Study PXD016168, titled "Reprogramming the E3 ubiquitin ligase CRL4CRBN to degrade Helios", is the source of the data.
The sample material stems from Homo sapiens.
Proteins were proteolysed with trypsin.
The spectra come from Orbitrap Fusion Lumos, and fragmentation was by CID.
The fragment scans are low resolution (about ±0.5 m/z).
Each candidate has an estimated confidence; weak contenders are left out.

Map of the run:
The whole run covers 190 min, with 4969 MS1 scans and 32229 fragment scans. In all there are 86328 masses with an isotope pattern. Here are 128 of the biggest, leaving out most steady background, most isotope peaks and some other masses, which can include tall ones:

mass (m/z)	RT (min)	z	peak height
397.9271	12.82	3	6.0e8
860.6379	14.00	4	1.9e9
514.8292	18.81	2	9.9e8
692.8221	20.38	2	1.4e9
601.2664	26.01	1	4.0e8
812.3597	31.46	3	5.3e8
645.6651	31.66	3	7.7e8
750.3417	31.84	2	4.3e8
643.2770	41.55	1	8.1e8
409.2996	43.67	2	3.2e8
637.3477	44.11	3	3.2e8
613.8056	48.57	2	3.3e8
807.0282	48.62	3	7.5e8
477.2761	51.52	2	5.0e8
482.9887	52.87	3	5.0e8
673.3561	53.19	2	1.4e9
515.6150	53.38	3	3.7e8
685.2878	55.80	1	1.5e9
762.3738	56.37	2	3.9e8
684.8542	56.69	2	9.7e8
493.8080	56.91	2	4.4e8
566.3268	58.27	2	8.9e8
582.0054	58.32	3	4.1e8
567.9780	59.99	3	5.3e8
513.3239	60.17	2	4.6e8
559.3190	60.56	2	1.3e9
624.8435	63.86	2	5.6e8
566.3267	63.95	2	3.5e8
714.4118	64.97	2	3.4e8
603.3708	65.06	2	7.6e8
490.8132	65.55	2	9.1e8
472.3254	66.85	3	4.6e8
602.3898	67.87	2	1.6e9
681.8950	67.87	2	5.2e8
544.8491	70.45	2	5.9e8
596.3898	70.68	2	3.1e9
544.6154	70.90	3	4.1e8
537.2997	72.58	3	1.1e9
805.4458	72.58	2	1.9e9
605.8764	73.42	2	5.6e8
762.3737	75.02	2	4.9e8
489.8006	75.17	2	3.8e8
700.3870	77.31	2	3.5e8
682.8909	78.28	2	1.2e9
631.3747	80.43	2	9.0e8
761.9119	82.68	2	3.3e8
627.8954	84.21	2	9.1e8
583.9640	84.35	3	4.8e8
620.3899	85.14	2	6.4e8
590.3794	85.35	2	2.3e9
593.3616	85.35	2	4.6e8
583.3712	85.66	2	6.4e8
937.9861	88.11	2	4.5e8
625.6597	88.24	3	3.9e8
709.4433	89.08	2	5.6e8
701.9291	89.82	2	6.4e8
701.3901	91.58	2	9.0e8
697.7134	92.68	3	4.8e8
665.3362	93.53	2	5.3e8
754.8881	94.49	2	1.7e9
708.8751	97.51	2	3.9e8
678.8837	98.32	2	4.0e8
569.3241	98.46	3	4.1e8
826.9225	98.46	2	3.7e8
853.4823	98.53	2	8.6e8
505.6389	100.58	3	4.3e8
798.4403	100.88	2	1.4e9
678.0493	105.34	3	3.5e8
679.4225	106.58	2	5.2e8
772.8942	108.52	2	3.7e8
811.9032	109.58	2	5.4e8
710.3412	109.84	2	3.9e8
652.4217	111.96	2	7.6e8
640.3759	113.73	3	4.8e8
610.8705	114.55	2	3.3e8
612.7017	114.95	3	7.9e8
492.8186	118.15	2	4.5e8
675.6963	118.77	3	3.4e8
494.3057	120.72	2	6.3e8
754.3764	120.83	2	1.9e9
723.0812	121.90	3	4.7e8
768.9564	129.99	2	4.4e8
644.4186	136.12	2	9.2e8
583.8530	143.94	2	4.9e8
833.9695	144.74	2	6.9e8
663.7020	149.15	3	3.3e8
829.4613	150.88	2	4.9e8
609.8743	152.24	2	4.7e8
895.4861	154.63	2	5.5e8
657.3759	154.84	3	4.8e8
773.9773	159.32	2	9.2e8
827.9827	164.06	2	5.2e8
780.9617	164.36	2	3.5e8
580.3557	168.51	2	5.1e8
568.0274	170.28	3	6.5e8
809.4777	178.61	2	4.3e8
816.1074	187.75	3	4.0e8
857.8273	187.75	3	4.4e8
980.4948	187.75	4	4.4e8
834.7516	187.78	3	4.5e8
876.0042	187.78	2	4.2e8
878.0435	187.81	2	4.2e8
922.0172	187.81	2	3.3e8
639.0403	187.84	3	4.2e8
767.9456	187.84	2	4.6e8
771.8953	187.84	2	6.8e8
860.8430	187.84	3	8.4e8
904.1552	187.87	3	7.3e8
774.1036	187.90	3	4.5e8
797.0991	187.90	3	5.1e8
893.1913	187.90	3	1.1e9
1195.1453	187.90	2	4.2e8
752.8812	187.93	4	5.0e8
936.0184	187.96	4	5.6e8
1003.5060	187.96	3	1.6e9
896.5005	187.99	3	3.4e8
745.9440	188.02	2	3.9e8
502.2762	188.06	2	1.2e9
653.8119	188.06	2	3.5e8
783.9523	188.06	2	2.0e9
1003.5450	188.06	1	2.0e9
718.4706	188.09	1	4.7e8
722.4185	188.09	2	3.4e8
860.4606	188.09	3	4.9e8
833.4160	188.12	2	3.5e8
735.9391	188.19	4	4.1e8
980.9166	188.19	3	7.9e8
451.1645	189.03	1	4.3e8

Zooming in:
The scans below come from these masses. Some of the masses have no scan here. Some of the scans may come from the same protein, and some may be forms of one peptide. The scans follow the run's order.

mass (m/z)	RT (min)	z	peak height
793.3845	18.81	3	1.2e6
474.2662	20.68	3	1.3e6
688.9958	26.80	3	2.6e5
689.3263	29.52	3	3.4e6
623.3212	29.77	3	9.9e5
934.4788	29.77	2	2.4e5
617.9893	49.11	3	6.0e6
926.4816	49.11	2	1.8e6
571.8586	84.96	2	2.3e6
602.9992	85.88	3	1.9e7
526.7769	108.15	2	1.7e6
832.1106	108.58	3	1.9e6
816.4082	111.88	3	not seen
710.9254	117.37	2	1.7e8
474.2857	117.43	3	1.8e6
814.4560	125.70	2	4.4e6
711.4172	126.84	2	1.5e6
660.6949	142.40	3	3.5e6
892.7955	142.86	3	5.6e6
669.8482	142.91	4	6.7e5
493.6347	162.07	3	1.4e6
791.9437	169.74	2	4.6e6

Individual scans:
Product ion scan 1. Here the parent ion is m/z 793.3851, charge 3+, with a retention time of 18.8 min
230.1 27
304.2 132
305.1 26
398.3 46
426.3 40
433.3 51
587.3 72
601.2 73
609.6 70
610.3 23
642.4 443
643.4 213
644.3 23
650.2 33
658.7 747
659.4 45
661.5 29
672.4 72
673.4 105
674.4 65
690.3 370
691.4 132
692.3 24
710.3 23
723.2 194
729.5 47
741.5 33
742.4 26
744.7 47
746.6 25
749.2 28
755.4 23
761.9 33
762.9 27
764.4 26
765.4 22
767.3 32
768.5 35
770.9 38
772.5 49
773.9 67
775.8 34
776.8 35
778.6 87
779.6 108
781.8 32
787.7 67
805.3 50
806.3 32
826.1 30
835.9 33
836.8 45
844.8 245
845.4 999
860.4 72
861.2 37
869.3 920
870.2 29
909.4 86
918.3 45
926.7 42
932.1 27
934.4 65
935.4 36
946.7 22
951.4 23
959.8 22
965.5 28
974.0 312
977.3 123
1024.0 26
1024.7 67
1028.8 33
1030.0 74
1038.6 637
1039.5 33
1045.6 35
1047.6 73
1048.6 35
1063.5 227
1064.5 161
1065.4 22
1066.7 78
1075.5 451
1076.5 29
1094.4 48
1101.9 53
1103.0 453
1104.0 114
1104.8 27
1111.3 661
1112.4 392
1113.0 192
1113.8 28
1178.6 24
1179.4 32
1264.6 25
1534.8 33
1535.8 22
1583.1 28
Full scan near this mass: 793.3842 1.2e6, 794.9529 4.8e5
Match: [TMT6plex]-PVTDSNK[TMT6plex]DEEDQEEER (prob. 0.99)
From: Nucleolar complex protein 3 homolog (NOC3L, Q8WTT2)
Annotation: {"y2": 304.2, "a2": 398.3, "b2": 426.3, "y3": 433.3, "b4": 642.4, "b4 M+1": 643.4, "b8++": 658.7, "y5-H2O": 672.4, "y5-NH3": 673.4, "y5": 690.3, "y5 M+1": 691.4, "b9++": 723.2, "b5": 729.5, "y10++": 768.5, "b10-H2O++": 778.6, "y6": 805.3, "y6 M+1": 806.3, "b11++": 844.8, "y12++": 869.3, "b12++": 909.4, "y7": 934.4, "y7 M+1": 935.4, "y14++": 977.3, "y8": 1063.5, "y8 M+1": 1064.5, "b15++": 1103.0, "y9": 1178.6}

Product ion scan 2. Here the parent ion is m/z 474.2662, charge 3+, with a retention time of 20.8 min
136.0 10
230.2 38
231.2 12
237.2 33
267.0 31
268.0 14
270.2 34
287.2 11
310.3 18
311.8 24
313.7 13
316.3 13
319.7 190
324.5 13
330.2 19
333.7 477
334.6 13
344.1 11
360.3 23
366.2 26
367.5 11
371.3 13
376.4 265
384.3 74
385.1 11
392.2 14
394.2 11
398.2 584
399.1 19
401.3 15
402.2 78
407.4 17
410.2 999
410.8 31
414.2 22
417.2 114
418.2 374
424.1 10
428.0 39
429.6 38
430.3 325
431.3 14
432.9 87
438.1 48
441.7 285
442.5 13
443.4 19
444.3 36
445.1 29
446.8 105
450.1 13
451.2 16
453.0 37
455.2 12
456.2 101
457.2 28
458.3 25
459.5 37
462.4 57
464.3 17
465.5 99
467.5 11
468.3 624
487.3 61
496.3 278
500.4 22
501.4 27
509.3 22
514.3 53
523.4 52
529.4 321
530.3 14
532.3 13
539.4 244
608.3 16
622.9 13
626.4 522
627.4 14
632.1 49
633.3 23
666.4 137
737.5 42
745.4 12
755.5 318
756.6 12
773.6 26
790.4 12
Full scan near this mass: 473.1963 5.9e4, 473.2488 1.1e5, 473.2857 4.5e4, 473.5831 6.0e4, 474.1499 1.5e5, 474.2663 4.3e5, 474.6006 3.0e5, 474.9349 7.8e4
Match: [TMT6plex]-AEVHESYK[TMT6plex] (prob. 0.99)
From: Peroxisomal acyl-coenzyme A oxidase 1 (ACOX1, Q15067)
Annotation: {"b4++": 333.7, "y1": 376.4, "b5++": 398.2, "b2": 430.3, "b2 M+1": 431.3, "b6-H2O++": 432.9, "b6++": 441.7, "y5++": 446.8, "parent-H2O+++": 468.3, "y6++": 496.3, "a3": 501.4, "b7++": 523.4, "b3": 529.4, "b3 M+1": 530.3, "y2": 539.4, "y3": 626.4, "y3 M+1": 627.4, "b4": 666.4, "y4-H2O": 737.5, "y4": 755.5, "y4 M+1": 756.6}

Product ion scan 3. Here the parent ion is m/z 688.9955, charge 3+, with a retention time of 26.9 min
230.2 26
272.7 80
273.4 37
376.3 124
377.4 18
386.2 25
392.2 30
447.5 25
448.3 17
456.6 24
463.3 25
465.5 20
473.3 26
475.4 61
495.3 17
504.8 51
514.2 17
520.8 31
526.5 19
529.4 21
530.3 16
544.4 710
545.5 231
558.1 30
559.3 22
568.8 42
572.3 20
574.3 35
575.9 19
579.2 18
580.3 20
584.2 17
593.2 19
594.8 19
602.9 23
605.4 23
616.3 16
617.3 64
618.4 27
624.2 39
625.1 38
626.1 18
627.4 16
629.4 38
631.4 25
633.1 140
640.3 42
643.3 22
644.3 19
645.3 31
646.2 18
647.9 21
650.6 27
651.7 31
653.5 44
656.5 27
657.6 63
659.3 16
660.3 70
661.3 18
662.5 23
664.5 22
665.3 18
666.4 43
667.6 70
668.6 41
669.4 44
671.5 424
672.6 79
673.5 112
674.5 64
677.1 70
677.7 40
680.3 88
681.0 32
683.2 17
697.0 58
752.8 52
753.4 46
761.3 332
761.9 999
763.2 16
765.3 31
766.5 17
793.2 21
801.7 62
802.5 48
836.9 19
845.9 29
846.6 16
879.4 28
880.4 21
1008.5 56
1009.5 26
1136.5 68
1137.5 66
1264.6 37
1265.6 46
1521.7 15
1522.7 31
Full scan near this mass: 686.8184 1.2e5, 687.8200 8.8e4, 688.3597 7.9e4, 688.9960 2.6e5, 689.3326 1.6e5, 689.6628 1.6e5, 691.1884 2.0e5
Match: [TMT6plex]-EDMC[Carbamidomethyl]NEQQQEPAK[TMT6plex] (prob. 0.99)
From: Spatacsin (SPG11, Q96JI7)
Annotation: {"y1": 376.3, "y1 M+1": 377.4, "y2": 447.5, "y6++": 465.5, "b6++": 504.8, "y7++": 529.4, "y3": 544.4, "y3 M+1": 545.5, "b7++": 568.8, "b3": 605.4, "b8++": 633.1, "y4-NH3": 656.5, "y4": 673.5, "y4 M+1": 674.5, "b9++": 697.0, "b10++": 761.3, "b4": 765.3, "b5": 879.4, "b6": 1008.5, "b6 M+1": 1009.5, "b7": 1136.5, "b8": 1264.6, "b10": 1521.7}

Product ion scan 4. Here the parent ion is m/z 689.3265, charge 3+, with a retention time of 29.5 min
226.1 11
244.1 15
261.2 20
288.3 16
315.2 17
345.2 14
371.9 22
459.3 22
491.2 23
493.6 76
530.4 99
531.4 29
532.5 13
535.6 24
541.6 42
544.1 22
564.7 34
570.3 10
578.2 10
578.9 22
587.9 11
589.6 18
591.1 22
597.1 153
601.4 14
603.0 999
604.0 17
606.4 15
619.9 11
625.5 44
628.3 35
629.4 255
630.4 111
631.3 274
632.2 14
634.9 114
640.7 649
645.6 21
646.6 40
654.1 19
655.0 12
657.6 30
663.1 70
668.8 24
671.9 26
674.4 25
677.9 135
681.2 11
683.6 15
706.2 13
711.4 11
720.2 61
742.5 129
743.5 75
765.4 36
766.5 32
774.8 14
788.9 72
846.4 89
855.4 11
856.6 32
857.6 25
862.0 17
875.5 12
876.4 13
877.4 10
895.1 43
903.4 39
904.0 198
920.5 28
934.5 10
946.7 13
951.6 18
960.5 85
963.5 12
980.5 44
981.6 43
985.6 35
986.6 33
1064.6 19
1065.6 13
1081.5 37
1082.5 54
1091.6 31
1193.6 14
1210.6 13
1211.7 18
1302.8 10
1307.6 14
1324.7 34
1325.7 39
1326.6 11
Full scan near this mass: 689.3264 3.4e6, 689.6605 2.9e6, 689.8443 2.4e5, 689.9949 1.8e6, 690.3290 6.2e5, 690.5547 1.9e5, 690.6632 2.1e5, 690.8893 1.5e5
Match: [TMT6plex]-DGQVINETSQHHDDLE (prob. 0.99)
From: Vimentin (VIM, P08670)
Annotation: {"y2": 261.2, "b3": 530.4, "b3 M+1": 531.4, "y9++": 541.6, "b8++": 544.1, "b14+++": 603.0, "y5": 628.3, "b4": 629.4, "b4 M+1": 630.4, "b15+++": 640.7, "y11++": 663.1, "b5": 742.5, "b5 M+1": 743.5, "y6": 765.4, "b6": 856.6, "y8": 980.5, "b7": 985.6, "y9": 1081.5, "y11": 1324.7}

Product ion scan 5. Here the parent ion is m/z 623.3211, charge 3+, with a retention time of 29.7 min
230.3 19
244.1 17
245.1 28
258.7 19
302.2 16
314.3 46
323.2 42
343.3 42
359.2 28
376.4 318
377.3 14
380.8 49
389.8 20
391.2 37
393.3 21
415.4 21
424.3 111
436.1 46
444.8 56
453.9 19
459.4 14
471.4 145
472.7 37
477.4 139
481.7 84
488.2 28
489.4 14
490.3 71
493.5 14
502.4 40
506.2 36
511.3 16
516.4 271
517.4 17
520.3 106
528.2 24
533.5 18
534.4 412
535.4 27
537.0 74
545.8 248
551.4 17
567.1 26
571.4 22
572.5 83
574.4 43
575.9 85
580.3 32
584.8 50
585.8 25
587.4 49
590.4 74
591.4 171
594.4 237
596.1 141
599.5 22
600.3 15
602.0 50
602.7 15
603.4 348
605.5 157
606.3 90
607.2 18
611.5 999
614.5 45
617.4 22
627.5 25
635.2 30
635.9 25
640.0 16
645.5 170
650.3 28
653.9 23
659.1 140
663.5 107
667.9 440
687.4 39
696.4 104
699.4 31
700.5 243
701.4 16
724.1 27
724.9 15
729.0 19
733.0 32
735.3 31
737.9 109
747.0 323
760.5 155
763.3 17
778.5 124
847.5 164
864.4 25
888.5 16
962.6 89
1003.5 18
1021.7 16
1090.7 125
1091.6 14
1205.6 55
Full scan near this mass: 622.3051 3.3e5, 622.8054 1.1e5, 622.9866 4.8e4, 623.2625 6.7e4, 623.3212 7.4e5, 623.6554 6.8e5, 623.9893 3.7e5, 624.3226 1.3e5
Match: [TMT6plex]-LQTQM[Oxidation]DQDEGTK[TMT6plex] (prob. 0.99)
From: Conserved oligomeric Golgi complex subunit 3 (COG3, Q96JB2)
Annotation: {"b1": 343.3, "y1": 376.4, "y1 M+1": 377.3, "y5++": 389.8, "b5++": 424.3, "b2": 471.4, "y2": 477.4, "b6++": 481.7, "y3-H2O": 516.4, "y3-H2O M+1": 517.4, "y3": 534.4, "y3 M+1": 535.4, "b7++": 545.8, "b3": 572.5, "y8-H2O++": 575.9, "y8++": 584.8, "b8-H2O++": 594.4, "b8++": 603.4, "y4-H2O": 645.5, "b9-H2O++": 659.1, "y4": 663.5, "b9++": 667.9, "b10-H2O++": 687.4, "b10++": 696.4, "y10++": 699.4, "b4": 700.5, "b4 M+1": 701.4, "b11-H2O++": 737.9, "b11++": 747.0, "y5-H2O": 760.5, "y5": 778.5, "b5": 847.5, "b6": 962.6, "b7": 1090.7, "b7 M+1": 1091.6, "b8": 1205.6}

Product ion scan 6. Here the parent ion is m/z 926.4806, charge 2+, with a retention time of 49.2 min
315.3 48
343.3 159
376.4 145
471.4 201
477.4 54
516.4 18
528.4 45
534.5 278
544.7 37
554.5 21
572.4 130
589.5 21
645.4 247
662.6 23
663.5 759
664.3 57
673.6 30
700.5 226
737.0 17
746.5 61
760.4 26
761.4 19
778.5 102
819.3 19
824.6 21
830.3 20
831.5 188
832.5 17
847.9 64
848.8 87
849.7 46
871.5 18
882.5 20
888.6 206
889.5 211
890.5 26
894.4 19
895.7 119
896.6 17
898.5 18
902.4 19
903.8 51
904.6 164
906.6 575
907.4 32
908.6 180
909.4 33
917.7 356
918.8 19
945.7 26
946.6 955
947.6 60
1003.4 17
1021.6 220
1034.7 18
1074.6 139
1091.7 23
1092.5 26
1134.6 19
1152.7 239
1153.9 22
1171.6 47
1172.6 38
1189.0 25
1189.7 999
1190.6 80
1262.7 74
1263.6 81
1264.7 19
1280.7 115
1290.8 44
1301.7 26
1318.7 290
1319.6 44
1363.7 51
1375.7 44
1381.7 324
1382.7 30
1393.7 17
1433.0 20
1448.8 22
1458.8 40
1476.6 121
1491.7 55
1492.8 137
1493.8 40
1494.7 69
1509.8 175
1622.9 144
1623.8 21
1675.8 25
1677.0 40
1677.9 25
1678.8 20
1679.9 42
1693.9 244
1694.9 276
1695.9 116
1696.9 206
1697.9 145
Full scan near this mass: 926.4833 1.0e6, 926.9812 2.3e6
Relative to scan 5, this peptide measures about 15.99 Da lighter. The peaks in common include that scan's b2, b3, b4, y1, y2, y3, y4 and y5. Shifted by that mass: that scan's b5 to 831.5, b6 to 946.6, b7 to 1074.6, b8 to 1189.7.
Match: [TMT6plex]-LQTQMDQDEGTK[TMT6plex] (prob. 0.99)
From: Conserved oligomeric Golgi complex subunit 3 (COG3, Q96JB2)
Annotation: {"a1": 315.3, "b1": 343.3, "y1": 376.4, "b2": 471.4, "y2": 477.4, "y3-H2O": 516.4, "y3": 534.5, "b3-H2O": 554.5, "b3": 572.4, "y4-H2O": 645.4, "y4": 663.5, "y4 M+1": 664.3, "b4": 700.5, "y11-H2O++": 746.5, "y5-H2O": 760.4, "y5": 778.5, "b5": 831.5, "b5 M+1": 832.5, "y6-H2O": 888.6, "y6-NH3": 889.5, "y6-NH3 M+1": 890.5, "y6": 906.6, "y6 M+1": 907.4, "parent-H2O++": 917.7, "b6": 946.6, "b6 M+1": 947.6, "y7": 1021.6, "b7": 1074.6, "y8-H2O": 1134.6, "y8": 1152.7, "y8 M+1": 1153.9, "b8-H2O": 1171.6, "b8": 1189.7, "b8 M+1": 1190.6, "y9-H2O": 1262.7, "y9-NH3": 1263.6, "y9-NH3 M+1": 1264.7, "y9": 1280.7, "a9": 1290.8, "b9-NH3": 1301.7, "b9": 1318.7, "b9 M+1": 1319.6, "y10-H2O": 1363.7, "b10": 1375.7, "y10": 1381.7, "y10 M+1": 1382.7, "a11": 1448.8, "b11-H2O": 1458.8, "y11-H2O": 1491.7, "y11-NH3": 1492.8, "y11-NH3 M+1": 1493.8, "y11": 1509.8}

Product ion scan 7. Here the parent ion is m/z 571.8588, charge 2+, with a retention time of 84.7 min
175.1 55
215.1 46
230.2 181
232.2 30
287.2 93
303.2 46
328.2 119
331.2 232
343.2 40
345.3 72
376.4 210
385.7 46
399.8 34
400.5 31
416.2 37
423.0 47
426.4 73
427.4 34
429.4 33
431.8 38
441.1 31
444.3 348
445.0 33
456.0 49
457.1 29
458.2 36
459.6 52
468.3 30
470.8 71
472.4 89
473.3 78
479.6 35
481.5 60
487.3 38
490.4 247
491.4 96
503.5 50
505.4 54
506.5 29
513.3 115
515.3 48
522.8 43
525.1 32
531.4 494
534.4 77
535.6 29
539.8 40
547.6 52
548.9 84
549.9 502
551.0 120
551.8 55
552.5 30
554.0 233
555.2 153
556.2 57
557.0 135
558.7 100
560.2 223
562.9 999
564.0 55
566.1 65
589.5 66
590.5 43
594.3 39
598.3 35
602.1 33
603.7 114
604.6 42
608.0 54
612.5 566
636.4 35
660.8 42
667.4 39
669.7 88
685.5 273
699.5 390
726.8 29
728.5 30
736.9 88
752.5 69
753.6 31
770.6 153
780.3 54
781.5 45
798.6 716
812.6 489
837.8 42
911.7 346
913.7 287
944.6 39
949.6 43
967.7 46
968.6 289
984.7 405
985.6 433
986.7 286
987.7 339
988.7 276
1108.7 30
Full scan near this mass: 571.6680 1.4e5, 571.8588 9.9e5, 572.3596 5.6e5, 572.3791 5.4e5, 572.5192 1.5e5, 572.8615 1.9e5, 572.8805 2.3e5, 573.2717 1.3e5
Match: [TMT6plex]-TLSPGILGR (prob. 0.99)
From: DALR anticodon-binding domain-containing protein 3 (DALRD3, Q5D0E6)
Annotation: {"y1": 175.1, "y2": 232.2, "a1": 303.2, "y3-NH3": 328.2, "b1": 331.2, "y3": 345.3, "b2-H2O": 426.4, "b2": 444.3, "a3": 503.5, "b3-H2O": 513.3, "b3": 531.4, "parent-H2O++": 562.9, "y6": 612.5, "b5-H2O": 667.4, "b5": 685.5, "y7": 699.5, "a6": 770.6, "b6": 798.6, "y8": 812.6, "b7": 911.7, "b8": 968.6}

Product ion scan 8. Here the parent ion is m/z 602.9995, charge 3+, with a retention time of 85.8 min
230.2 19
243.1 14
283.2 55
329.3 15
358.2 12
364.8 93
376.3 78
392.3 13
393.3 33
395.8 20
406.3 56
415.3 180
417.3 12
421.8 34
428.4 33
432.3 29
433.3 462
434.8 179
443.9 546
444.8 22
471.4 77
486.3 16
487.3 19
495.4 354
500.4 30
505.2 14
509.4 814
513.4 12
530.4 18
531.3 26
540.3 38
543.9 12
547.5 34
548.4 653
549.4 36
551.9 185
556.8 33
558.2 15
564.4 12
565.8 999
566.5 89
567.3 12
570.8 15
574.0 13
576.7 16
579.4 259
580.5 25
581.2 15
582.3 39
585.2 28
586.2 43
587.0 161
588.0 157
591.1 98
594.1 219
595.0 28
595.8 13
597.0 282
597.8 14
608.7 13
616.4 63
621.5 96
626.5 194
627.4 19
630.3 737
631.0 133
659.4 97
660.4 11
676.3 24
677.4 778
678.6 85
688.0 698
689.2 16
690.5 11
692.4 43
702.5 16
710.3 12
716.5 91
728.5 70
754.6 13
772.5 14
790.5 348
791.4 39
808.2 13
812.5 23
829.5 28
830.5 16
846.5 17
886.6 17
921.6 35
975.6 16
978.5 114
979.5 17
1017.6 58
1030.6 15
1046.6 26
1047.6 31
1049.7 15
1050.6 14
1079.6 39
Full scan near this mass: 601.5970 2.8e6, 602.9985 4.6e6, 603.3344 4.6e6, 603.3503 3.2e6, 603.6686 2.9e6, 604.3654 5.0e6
Match: [TMT6plex]-VVHYTGMLEDGK[TMT6plex] (prob. 0.99)
From: Peptidyl-prolyl cis-trans isomerase FKBP1A (FKBP1A, P62942)
Annotation: {"b3++": 283.2, "b4++": 364.8, "y1": 376.3, "y5++": 395.8, "b5++ or y2-H2O": 415.3, "b2": 428.4, "y2": 433.3, "b6-H2O++": 434.8, "b6++": 443.9, "b7++": 509.4, "y8++": 540.3, "b3-H2O": 547.5, "y3": 548.4, "y3 M+1": 549.4, "b8-H2O++": 556.8, "b8++": 565.8, "parent-H2O+++": 597.0, "b9-H2O++": 621.5, "b9++": 630.3, "y4-H2O": 659.4, "y4-H2O M+1": 660.4, "y4": 677.4, "y4 M+1": 678.6, "b10++": 688.0, "b11++": 716.5, "b4": 728.5, "y5": 790.5, "y5 M+1": 791.4, "b5": 829.5, "b5 M+1": 830.5, "y6": 921.6, "y7": 978.5, "y7 M+1": 979.5, "b7": 1017.6, "y8": 1079.6}

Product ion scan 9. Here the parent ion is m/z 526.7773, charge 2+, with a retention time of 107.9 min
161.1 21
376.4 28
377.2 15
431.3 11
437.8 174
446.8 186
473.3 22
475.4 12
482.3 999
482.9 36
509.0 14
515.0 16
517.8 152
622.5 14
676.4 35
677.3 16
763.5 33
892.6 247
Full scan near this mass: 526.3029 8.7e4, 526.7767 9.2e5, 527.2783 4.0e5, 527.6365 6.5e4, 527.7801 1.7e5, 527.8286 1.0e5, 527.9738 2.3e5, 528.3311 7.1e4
Match: [TMT6plex]-FADLSEAA (prob. 0.99)
From: Vimentin (VIM, P08670)
Annotation: {"y2": 161.1, "parent-H2O++": 517.8, "b5": 763.5, "b6": 892.6}

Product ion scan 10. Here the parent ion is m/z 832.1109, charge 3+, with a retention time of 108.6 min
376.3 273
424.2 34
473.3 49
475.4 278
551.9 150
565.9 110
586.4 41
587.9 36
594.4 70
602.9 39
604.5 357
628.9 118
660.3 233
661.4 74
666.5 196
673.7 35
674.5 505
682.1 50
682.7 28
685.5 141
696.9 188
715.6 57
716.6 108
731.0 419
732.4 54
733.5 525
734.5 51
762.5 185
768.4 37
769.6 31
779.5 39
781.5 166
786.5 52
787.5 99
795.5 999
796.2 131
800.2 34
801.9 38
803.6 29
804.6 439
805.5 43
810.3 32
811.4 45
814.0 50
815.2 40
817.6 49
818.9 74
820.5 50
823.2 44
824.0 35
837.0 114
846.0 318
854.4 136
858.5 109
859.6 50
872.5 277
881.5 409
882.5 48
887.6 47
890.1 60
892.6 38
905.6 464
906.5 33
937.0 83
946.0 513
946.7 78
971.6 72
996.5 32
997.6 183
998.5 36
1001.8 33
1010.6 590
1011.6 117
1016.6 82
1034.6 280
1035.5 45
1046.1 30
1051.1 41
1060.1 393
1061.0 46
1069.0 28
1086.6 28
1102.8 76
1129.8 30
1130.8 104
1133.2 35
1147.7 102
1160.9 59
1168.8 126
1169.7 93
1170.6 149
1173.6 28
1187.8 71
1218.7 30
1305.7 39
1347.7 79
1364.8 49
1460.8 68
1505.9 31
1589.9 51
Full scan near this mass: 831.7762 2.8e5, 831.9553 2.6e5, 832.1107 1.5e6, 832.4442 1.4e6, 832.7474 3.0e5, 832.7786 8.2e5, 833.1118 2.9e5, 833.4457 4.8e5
Match: [TMT6plex]-K[TMT6plex]MED[Dehydrated]SVGC[Carbamidomethyl]LETAEEVK[TMT6plex] (prob. 0.50); or [TMT6plex]-K[TMT6plex]MEDS[Dehydrated]VGC[Carbamidomethyl]LETAEEVK[TMT6plex] (prob. 0.35); or other (prob. 0.15)
Localization is not certain.
From: Myosin-9 (MYH9, P35579)
Annotation, taking the likeliest candidate: {"y1": 376.3, "y2": 475.4, "y3-H2O": 586.4, "b7++": 594.4, "y3": 604.5, "b8++": 674.5, "y4-H2O": 715.6, "b9++": 731.0, "y11++": 732.4, "y4": 733.5, "y4 M+1": 734.5, "y5-NH3": 787.5, "b10++": 795.5, "y5": 804.6, "y5 M+1": 805.5, "b11-H2O++": 837.0, "b11++": 846.0, "b12-H2O++": 872.5, "b12++": 881.5, "y6-H2O": 887.6, "y6": 905.6, "y6 M+1": 906.5, "b13-H2O++": 937.0, "b13++": 946.0, "b14++": 1010.6, "y7-H2O": 1016.6, "y7": 1034.6, "y7 M+1": 1035.5, "b15++": 1060.1, "b6": 1130.8, "y8": 1147.7, "b7-NH3": 1170.6, "b7": 1187.8, "y10": 1364.8, "b9": 1460.8, "b10": 1589.9}

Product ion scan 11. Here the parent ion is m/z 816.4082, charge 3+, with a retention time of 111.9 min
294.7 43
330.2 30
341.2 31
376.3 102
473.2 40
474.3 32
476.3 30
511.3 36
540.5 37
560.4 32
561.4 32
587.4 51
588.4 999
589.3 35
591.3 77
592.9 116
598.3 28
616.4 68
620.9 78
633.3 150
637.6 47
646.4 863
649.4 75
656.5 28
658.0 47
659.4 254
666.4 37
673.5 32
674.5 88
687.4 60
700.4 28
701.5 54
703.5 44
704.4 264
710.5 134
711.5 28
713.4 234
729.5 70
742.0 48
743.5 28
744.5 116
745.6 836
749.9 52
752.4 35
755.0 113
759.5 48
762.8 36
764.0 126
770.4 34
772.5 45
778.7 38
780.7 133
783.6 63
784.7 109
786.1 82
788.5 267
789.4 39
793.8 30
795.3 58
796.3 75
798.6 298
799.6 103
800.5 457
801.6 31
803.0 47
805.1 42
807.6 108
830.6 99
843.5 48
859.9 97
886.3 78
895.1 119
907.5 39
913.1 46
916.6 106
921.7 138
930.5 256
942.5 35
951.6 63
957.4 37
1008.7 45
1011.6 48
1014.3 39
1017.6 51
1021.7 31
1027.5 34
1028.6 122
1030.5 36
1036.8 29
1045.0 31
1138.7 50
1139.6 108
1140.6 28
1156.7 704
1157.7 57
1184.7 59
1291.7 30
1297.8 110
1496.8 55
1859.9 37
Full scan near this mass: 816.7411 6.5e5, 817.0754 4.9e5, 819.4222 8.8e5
Match: TLAQAMLNNAQPDQYEAPDK[TMT6plex] (prob. 0.99)
From: Transportin-1 (TNPO1, Q92973)
Annotation: {"y3++": 294.7, "y4++": 330.2, "y1": 376.3, "y6++": 476.3, "y7++": 540.5, "y3": 588.4, "y3 M+1": 589.3, "b6": 616.4, "y9++": 646.4, "y4": 659.4, "y10++": 710.5, "b7": 729.5, "y11++": 745.6, "y5-H2O": 770.4, "y5": 788.5, "y5 M+1": 789.4, "y12++": 803.0, "b15++": 830.6, "b8": 843.5, "y13++": 859.9, "b16++": 895.1, "y14++": 916.6, "b17-H2O++": 921.7, "b17++": 930.5, "y6": 951.6, "y16++": 1017.6, "b19-H2O++": 1027.5, "b10": 1028.6, "b11-NH3": 1139.6, "b11-NH3 M+1": 1140.6, "b11": 1156.7, "b11 M+1": 1157.7, "y9": 1291.7, "b14": 1496.8, "b17": 1859.9}

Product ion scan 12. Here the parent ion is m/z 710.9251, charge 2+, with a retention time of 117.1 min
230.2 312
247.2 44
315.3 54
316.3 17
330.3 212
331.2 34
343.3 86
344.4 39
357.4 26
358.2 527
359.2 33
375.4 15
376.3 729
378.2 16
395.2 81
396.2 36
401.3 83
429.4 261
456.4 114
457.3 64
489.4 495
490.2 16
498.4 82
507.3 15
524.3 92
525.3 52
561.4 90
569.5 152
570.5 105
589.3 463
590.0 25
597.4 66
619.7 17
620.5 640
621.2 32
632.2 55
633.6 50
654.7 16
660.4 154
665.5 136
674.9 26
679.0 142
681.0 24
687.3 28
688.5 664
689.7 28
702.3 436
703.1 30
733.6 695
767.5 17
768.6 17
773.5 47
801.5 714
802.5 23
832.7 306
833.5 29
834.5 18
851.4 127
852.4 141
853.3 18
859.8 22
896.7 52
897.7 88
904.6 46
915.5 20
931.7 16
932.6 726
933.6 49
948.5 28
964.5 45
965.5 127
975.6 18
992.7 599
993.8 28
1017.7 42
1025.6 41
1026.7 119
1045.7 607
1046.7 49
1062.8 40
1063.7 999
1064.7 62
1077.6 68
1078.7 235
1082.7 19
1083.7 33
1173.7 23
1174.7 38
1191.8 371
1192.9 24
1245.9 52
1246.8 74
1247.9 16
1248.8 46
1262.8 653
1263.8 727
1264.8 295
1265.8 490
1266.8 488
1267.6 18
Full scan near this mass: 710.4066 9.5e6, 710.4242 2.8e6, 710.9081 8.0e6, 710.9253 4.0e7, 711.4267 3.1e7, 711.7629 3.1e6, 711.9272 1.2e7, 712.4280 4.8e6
Match: [TMT6plex]-QAC[Carbamidomethyl]VLMIK[TMT6plex] (prob. 0.99)
From: Myosin-9 (MYH9, P35579)
Annotation: {"a1": 330.3, "b1": 358.2, "b1 M+1": 359.2, "y1": 376.3, "a2": 401.3, "b2": 429.4, "y2": 489.4, "y2 M+1": 490.2, "a3": 561.4, "b3": 589.3, "y3": 620.5, "a4": 660.4, "b4": 688.5, "parent-H2O++": 702.3, "y4": 733.6, "a5": 773.5, "b5": 801.5, "b5 M+1": 802.5, "y5": 832.7, "y5 M+1": 833.5, "a6": 904.6, "b6-NH3": 915.5, "b6": 932.6, "b6 M+1": 933.6, "y6": 992.7, "y6 M+1": 993.8, "a7": 1017.7, "b7": 1045.7, "y7": 1063.7, "y7 M+1": 1064.7}

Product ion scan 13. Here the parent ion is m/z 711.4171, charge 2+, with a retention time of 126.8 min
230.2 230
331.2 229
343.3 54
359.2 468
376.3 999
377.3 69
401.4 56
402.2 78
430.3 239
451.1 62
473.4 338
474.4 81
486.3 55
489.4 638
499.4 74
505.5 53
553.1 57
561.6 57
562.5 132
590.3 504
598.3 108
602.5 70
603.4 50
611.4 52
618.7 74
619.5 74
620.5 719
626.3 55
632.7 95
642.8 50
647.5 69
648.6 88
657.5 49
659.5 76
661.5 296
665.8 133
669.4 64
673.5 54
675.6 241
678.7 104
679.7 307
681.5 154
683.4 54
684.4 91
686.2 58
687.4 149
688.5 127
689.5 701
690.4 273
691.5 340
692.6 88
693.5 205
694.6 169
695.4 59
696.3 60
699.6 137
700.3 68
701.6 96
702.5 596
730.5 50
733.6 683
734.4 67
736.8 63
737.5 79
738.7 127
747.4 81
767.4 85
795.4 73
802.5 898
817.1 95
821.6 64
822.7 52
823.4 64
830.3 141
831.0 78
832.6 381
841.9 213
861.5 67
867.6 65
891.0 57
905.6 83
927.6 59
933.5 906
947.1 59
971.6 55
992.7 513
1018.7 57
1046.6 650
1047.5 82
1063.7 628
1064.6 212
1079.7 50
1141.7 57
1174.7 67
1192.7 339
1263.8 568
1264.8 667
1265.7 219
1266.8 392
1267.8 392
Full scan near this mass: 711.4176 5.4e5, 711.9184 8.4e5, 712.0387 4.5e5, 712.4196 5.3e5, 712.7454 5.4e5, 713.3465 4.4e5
Compared with scan 12, this peptide measures about 0.98 Da heavier. The peaks in common include scan 12's y1, y2, y3, y4, y5, y6 and y7.
Match: [TMT6plex]-Q[Deamidated]AC[Carbamidomethyl]VLMIK[TMT6plex] (prob. 0.99)
From: Myosin-9 (MYH9, P35579)
Annotation: {"a1": 331.2, "b1": 359.2, "y1": 376.3, "y1 M+1": 377.3, "a2": 402.2, "b2": 430.3, "y2": 489.4, "a3": 562.5, "b3": 590.3, "y3-H2O": 602.5, "y3": 620.5, "a4": 661.5, "b4": 689.5, "b4 M+1": 690.4, "parent-H2O++": 702.5, "y4": 733.6, "y4 M+1": 734.4, "b5": 802.5, "y5": 832.6, "a6": 905.6, "b6": 933.5, "y6": 992.7, "a7": 1018.7, "b7": 1046.6, "b7 M+1": 1047.5, "y7": 1063.7, "y7 M+1": 1064.6}

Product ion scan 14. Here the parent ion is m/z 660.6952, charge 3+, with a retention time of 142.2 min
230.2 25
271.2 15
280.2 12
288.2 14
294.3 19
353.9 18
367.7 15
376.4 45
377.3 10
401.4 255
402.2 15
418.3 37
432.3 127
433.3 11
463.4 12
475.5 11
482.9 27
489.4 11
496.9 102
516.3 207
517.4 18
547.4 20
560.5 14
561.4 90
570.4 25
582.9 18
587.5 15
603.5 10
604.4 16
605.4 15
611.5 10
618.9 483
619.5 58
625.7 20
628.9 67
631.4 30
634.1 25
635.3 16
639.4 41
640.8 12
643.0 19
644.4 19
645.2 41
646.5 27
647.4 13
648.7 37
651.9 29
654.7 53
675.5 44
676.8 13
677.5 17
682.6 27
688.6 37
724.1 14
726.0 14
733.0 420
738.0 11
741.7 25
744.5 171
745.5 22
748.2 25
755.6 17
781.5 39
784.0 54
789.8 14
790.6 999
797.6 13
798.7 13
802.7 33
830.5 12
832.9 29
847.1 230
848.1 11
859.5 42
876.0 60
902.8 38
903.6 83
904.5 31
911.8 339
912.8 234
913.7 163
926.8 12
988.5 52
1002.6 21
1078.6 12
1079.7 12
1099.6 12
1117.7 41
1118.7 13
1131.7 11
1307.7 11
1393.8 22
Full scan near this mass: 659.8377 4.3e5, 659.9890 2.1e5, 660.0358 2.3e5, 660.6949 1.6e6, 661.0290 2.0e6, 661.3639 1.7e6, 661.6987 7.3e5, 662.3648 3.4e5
Match: [TMT6plex]-K[TMT6plex]FEEEDLDDILR (prob. 0.99)
From: Probable JmjC domain-containing histone demethylation protein 2C (JMJD1C, Q15652)
Annotation: {"y3": 401.4, "y3 M+1": 402.2, "b3++": 432.3, "b4++": 496.9, "y4": 516.3, "y4 M+1": 517.4, "b5++": 561.4, "b6++": 618.9, "y5": 631.4, "b7++": 675.5, "b8++": 733.0, "y6": 744.5, "y6 M+1": 745.5, "b9-H2O++": 781.5, "b9++": 790.6, "b10++": 847.1, "y7": 859.5, "b11++": 903.6, "y8": 988.5, "y9": 1117.7, "y9 M+1": 1118.7, "y11": 1393.8}

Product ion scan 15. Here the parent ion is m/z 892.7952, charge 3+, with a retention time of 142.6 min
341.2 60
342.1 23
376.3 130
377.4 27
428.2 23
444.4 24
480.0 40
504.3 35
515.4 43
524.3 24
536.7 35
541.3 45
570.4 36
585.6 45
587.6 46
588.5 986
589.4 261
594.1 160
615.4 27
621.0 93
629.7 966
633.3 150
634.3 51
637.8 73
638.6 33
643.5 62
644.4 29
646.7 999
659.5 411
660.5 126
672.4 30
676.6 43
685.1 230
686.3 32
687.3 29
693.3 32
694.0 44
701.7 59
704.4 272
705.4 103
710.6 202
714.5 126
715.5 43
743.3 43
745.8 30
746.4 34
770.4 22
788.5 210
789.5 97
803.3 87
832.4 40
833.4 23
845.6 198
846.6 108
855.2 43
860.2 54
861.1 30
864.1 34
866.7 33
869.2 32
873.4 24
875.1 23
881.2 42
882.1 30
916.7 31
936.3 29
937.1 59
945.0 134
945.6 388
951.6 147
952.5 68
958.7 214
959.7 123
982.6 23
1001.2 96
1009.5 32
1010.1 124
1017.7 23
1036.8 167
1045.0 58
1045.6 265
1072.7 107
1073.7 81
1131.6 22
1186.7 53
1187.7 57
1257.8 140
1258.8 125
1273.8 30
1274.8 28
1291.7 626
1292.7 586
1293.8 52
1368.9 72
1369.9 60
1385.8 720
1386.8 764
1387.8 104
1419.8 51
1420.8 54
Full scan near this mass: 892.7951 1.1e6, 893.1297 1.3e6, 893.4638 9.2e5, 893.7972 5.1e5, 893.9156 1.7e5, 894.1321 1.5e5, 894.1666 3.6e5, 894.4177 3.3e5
Against scan 11, the neutral mass is about 229.16 Da heavier. Recurring here: that scan's y5, y6, y9, y9++, y10++, y12++, y14++ and y16++. Moved by the same mass: scan 11's b6 to 845.6, b7 to 958.7, b8 to 1072.7, b10 to 1257.8, b11 to 1385.8.
Match: [TMT6plex]-TLAQAMLNNAQPDQYEAPDK[TMT6plex] (prob. 0.99)
From: Transportin-1 (TNPO1, Q92973)
Annotation: {"y1": 376.3, "y1 M+1": 377.4, "b2": 444.4, "b3": 515.4, "y3": 588.5, "y3 M+1": 589.4, "b9++": 594.1, "b10++": 629.7, "b4": 643.5, "b4 M+1": 644.4, "y9++": 646.7, "y4": 659.5, "y4 M+1": 660.5, "y10++": 710.6, "b5": 714.5, "b5 M+1": 715.5, "y5": 788.5, "y5 M+1": 789.5, "y12++": 803.3, "b6": 845.6, "b6 M+1": 846.6, "y14++": 916.7, "b15++": 945.0, "y6": 951.6, "y6 M+1": 952.5, "b7": 958.7, "b7 M+1": 959.7, "y16++": 1017.7, "b8": 1072.7, "b8 M+1": 1073.7, "b9": 1186.7, "b10": 1257.8, "b10 M+1": 1258.8, "y9-H2O": 1273.8, "y9": 1291.7, "y9 M+1": 1292.7, "b11": 1385.8, "b11 M+1": 1386.8, "y10": 1419.8, "y10 M+1": 1420.8}

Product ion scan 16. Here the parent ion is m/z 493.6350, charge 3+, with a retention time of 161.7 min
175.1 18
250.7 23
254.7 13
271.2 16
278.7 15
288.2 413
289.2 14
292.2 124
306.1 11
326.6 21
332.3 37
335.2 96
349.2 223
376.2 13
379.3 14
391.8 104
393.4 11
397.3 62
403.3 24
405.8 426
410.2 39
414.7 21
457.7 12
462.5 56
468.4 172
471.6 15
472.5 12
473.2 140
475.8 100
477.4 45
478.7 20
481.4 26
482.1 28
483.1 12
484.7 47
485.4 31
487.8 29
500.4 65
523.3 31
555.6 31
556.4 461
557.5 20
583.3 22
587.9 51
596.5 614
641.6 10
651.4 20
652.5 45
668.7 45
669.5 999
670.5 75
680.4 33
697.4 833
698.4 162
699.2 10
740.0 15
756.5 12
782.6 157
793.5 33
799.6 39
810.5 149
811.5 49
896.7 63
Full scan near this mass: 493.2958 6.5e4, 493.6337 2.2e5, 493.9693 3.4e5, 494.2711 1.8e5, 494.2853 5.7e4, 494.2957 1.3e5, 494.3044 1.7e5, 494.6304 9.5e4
Match: [TMT6plex]-IAAAILNT[Dehydrated]PDLR (prob. 0.90)
From: Aspartate aminotransferase, mitochondrial (GOT2, P00505)
Annotation: {"y4++": 250.7, "y2": 288.2, "y5++": 292.2, "b5++": 335.2, "y6++": 349.2, "b6++": 391.8, "y3": 403.3, "y7++": 405.8, "y8++": 462.5, "b3-NH3": 468.4, "b8-H2O++": 481.4, "b3": 485.4, "y4": 500.4, "b4": 556.4, "b4 M+1": 557.5, "y5": 583.3, "b10++": 596.5, "b5": 669.5, "b5 M+1": 670.5, "y6-NH3": 680.4, "y6": 697.4, "y6 M+1": 698.4, "b6": 782.6, "y7-NH3": 793.5, "y7": 810.5, "y7 M+1": 811.5, "b7": 896.7}

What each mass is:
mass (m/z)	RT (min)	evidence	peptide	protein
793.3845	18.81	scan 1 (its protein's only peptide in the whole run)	[TMT6plex]-PVTDSNK[TMT6plex]DEEDQEEER	NOC3L (rests on one peptide)
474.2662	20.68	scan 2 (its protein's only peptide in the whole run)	[TMT6plex]-AEVHESYK[TMT6plex]	ACOX1 (rests on one peptide)
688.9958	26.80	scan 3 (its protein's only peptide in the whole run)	[TMT6plex]-EDMC[Carbamidomethyl]NEQQQEPAK[TMT6plex]	SPG11 (rests on one peptide)
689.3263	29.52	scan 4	[TMT6plex]-DGQVINETSQHHDDLE	VIM
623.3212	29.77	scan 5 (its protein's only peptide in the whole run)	[TMT6plex]-LQTQM[Oxidation]DQDEGTK[TMT6plex]	COG3 (rests on one peptide)
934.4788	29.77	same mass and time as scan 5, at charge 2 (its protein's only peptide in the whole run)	[TMT6plex]-LQTQM[Oxidation]DQDEGTK[TMT6plex]	COG3 (rests on one peptide)
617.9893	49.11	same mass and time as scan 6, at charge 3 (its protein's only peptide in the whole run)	[TMT6plex]-LQTQMDQDEGTK[TMT6plex]	COG3 (rests on one peptide)
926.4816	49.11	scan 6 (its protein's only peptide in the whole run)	[TMT6plex]-LQTQMDQDEGTK[TMT6plex]	COG3 (rests on one peptide)
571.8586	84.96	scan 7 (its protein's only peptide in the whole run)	[TMT6plex]-TLSPGILGR	DALRD3 (rests on one peptide)
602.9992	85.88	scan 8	[TMT6plex]-VVHYTGMLEDGK[TMT6plex]	FKBP1A
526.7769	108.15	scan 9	[TMT6plex]-FADLSEAA	VIM
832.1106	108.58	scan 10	[TMT6plex]-K[TMT6plex]MED[Dehydrated]SVGC[Carbamidomethyl]LETAEEVK[TMT6plex] (site uncertain)	MYH9
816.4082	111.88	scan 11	TLAQAMLNNAQPDQYEAPDK[TMT6plex]	TNPO1
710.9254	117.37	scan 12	[TMT6plex]-QAC[Carbamidomethyl]VLMIK[TMT6plex]	MYH9
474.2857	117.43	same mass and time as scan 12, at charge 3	[TMT6plex]-QAC[Carbamidomethyl]VLMIK[TMT6plex]	MYH9
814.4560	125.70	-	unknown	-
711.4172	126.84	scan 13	[TMT6plex]-Q[Deamidated]AC[Carbamidomethyl]VLMIK[TMT6plex]	MYH9
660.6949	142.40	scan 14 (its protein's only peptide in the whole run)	[TMT6plex]-K[TMT6plex]FEEEDLDDILR	JMJD1C (rests on one peptide)
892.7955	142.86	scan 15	[TMT6plex]-TLAQAMLNNAQPDQYEAPDK[TMT6plex]	TNPO1
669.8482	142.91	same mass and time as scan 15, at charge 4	[TMT6plex]-TLAQAMLNNAQPDQYEAPDK[TMT6plex]	TNPO1
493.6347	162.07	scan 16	[TMT6plex]-IAAAILNT[Dehydrated]PDLR	GOT2
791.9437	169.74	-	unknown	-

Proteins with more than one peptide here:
- Scans 4 and 9: 2 peptides of Vimentin (VIM, P08670). These scans cover residues 295-302 and 451-466 of its 466 residues.
- Scans 10, 12 and 13: 2 peptides of Myosin-9 (MYH9, P35579). These scans cover residues 738-745 and 1372-1387 of its 1960 residues.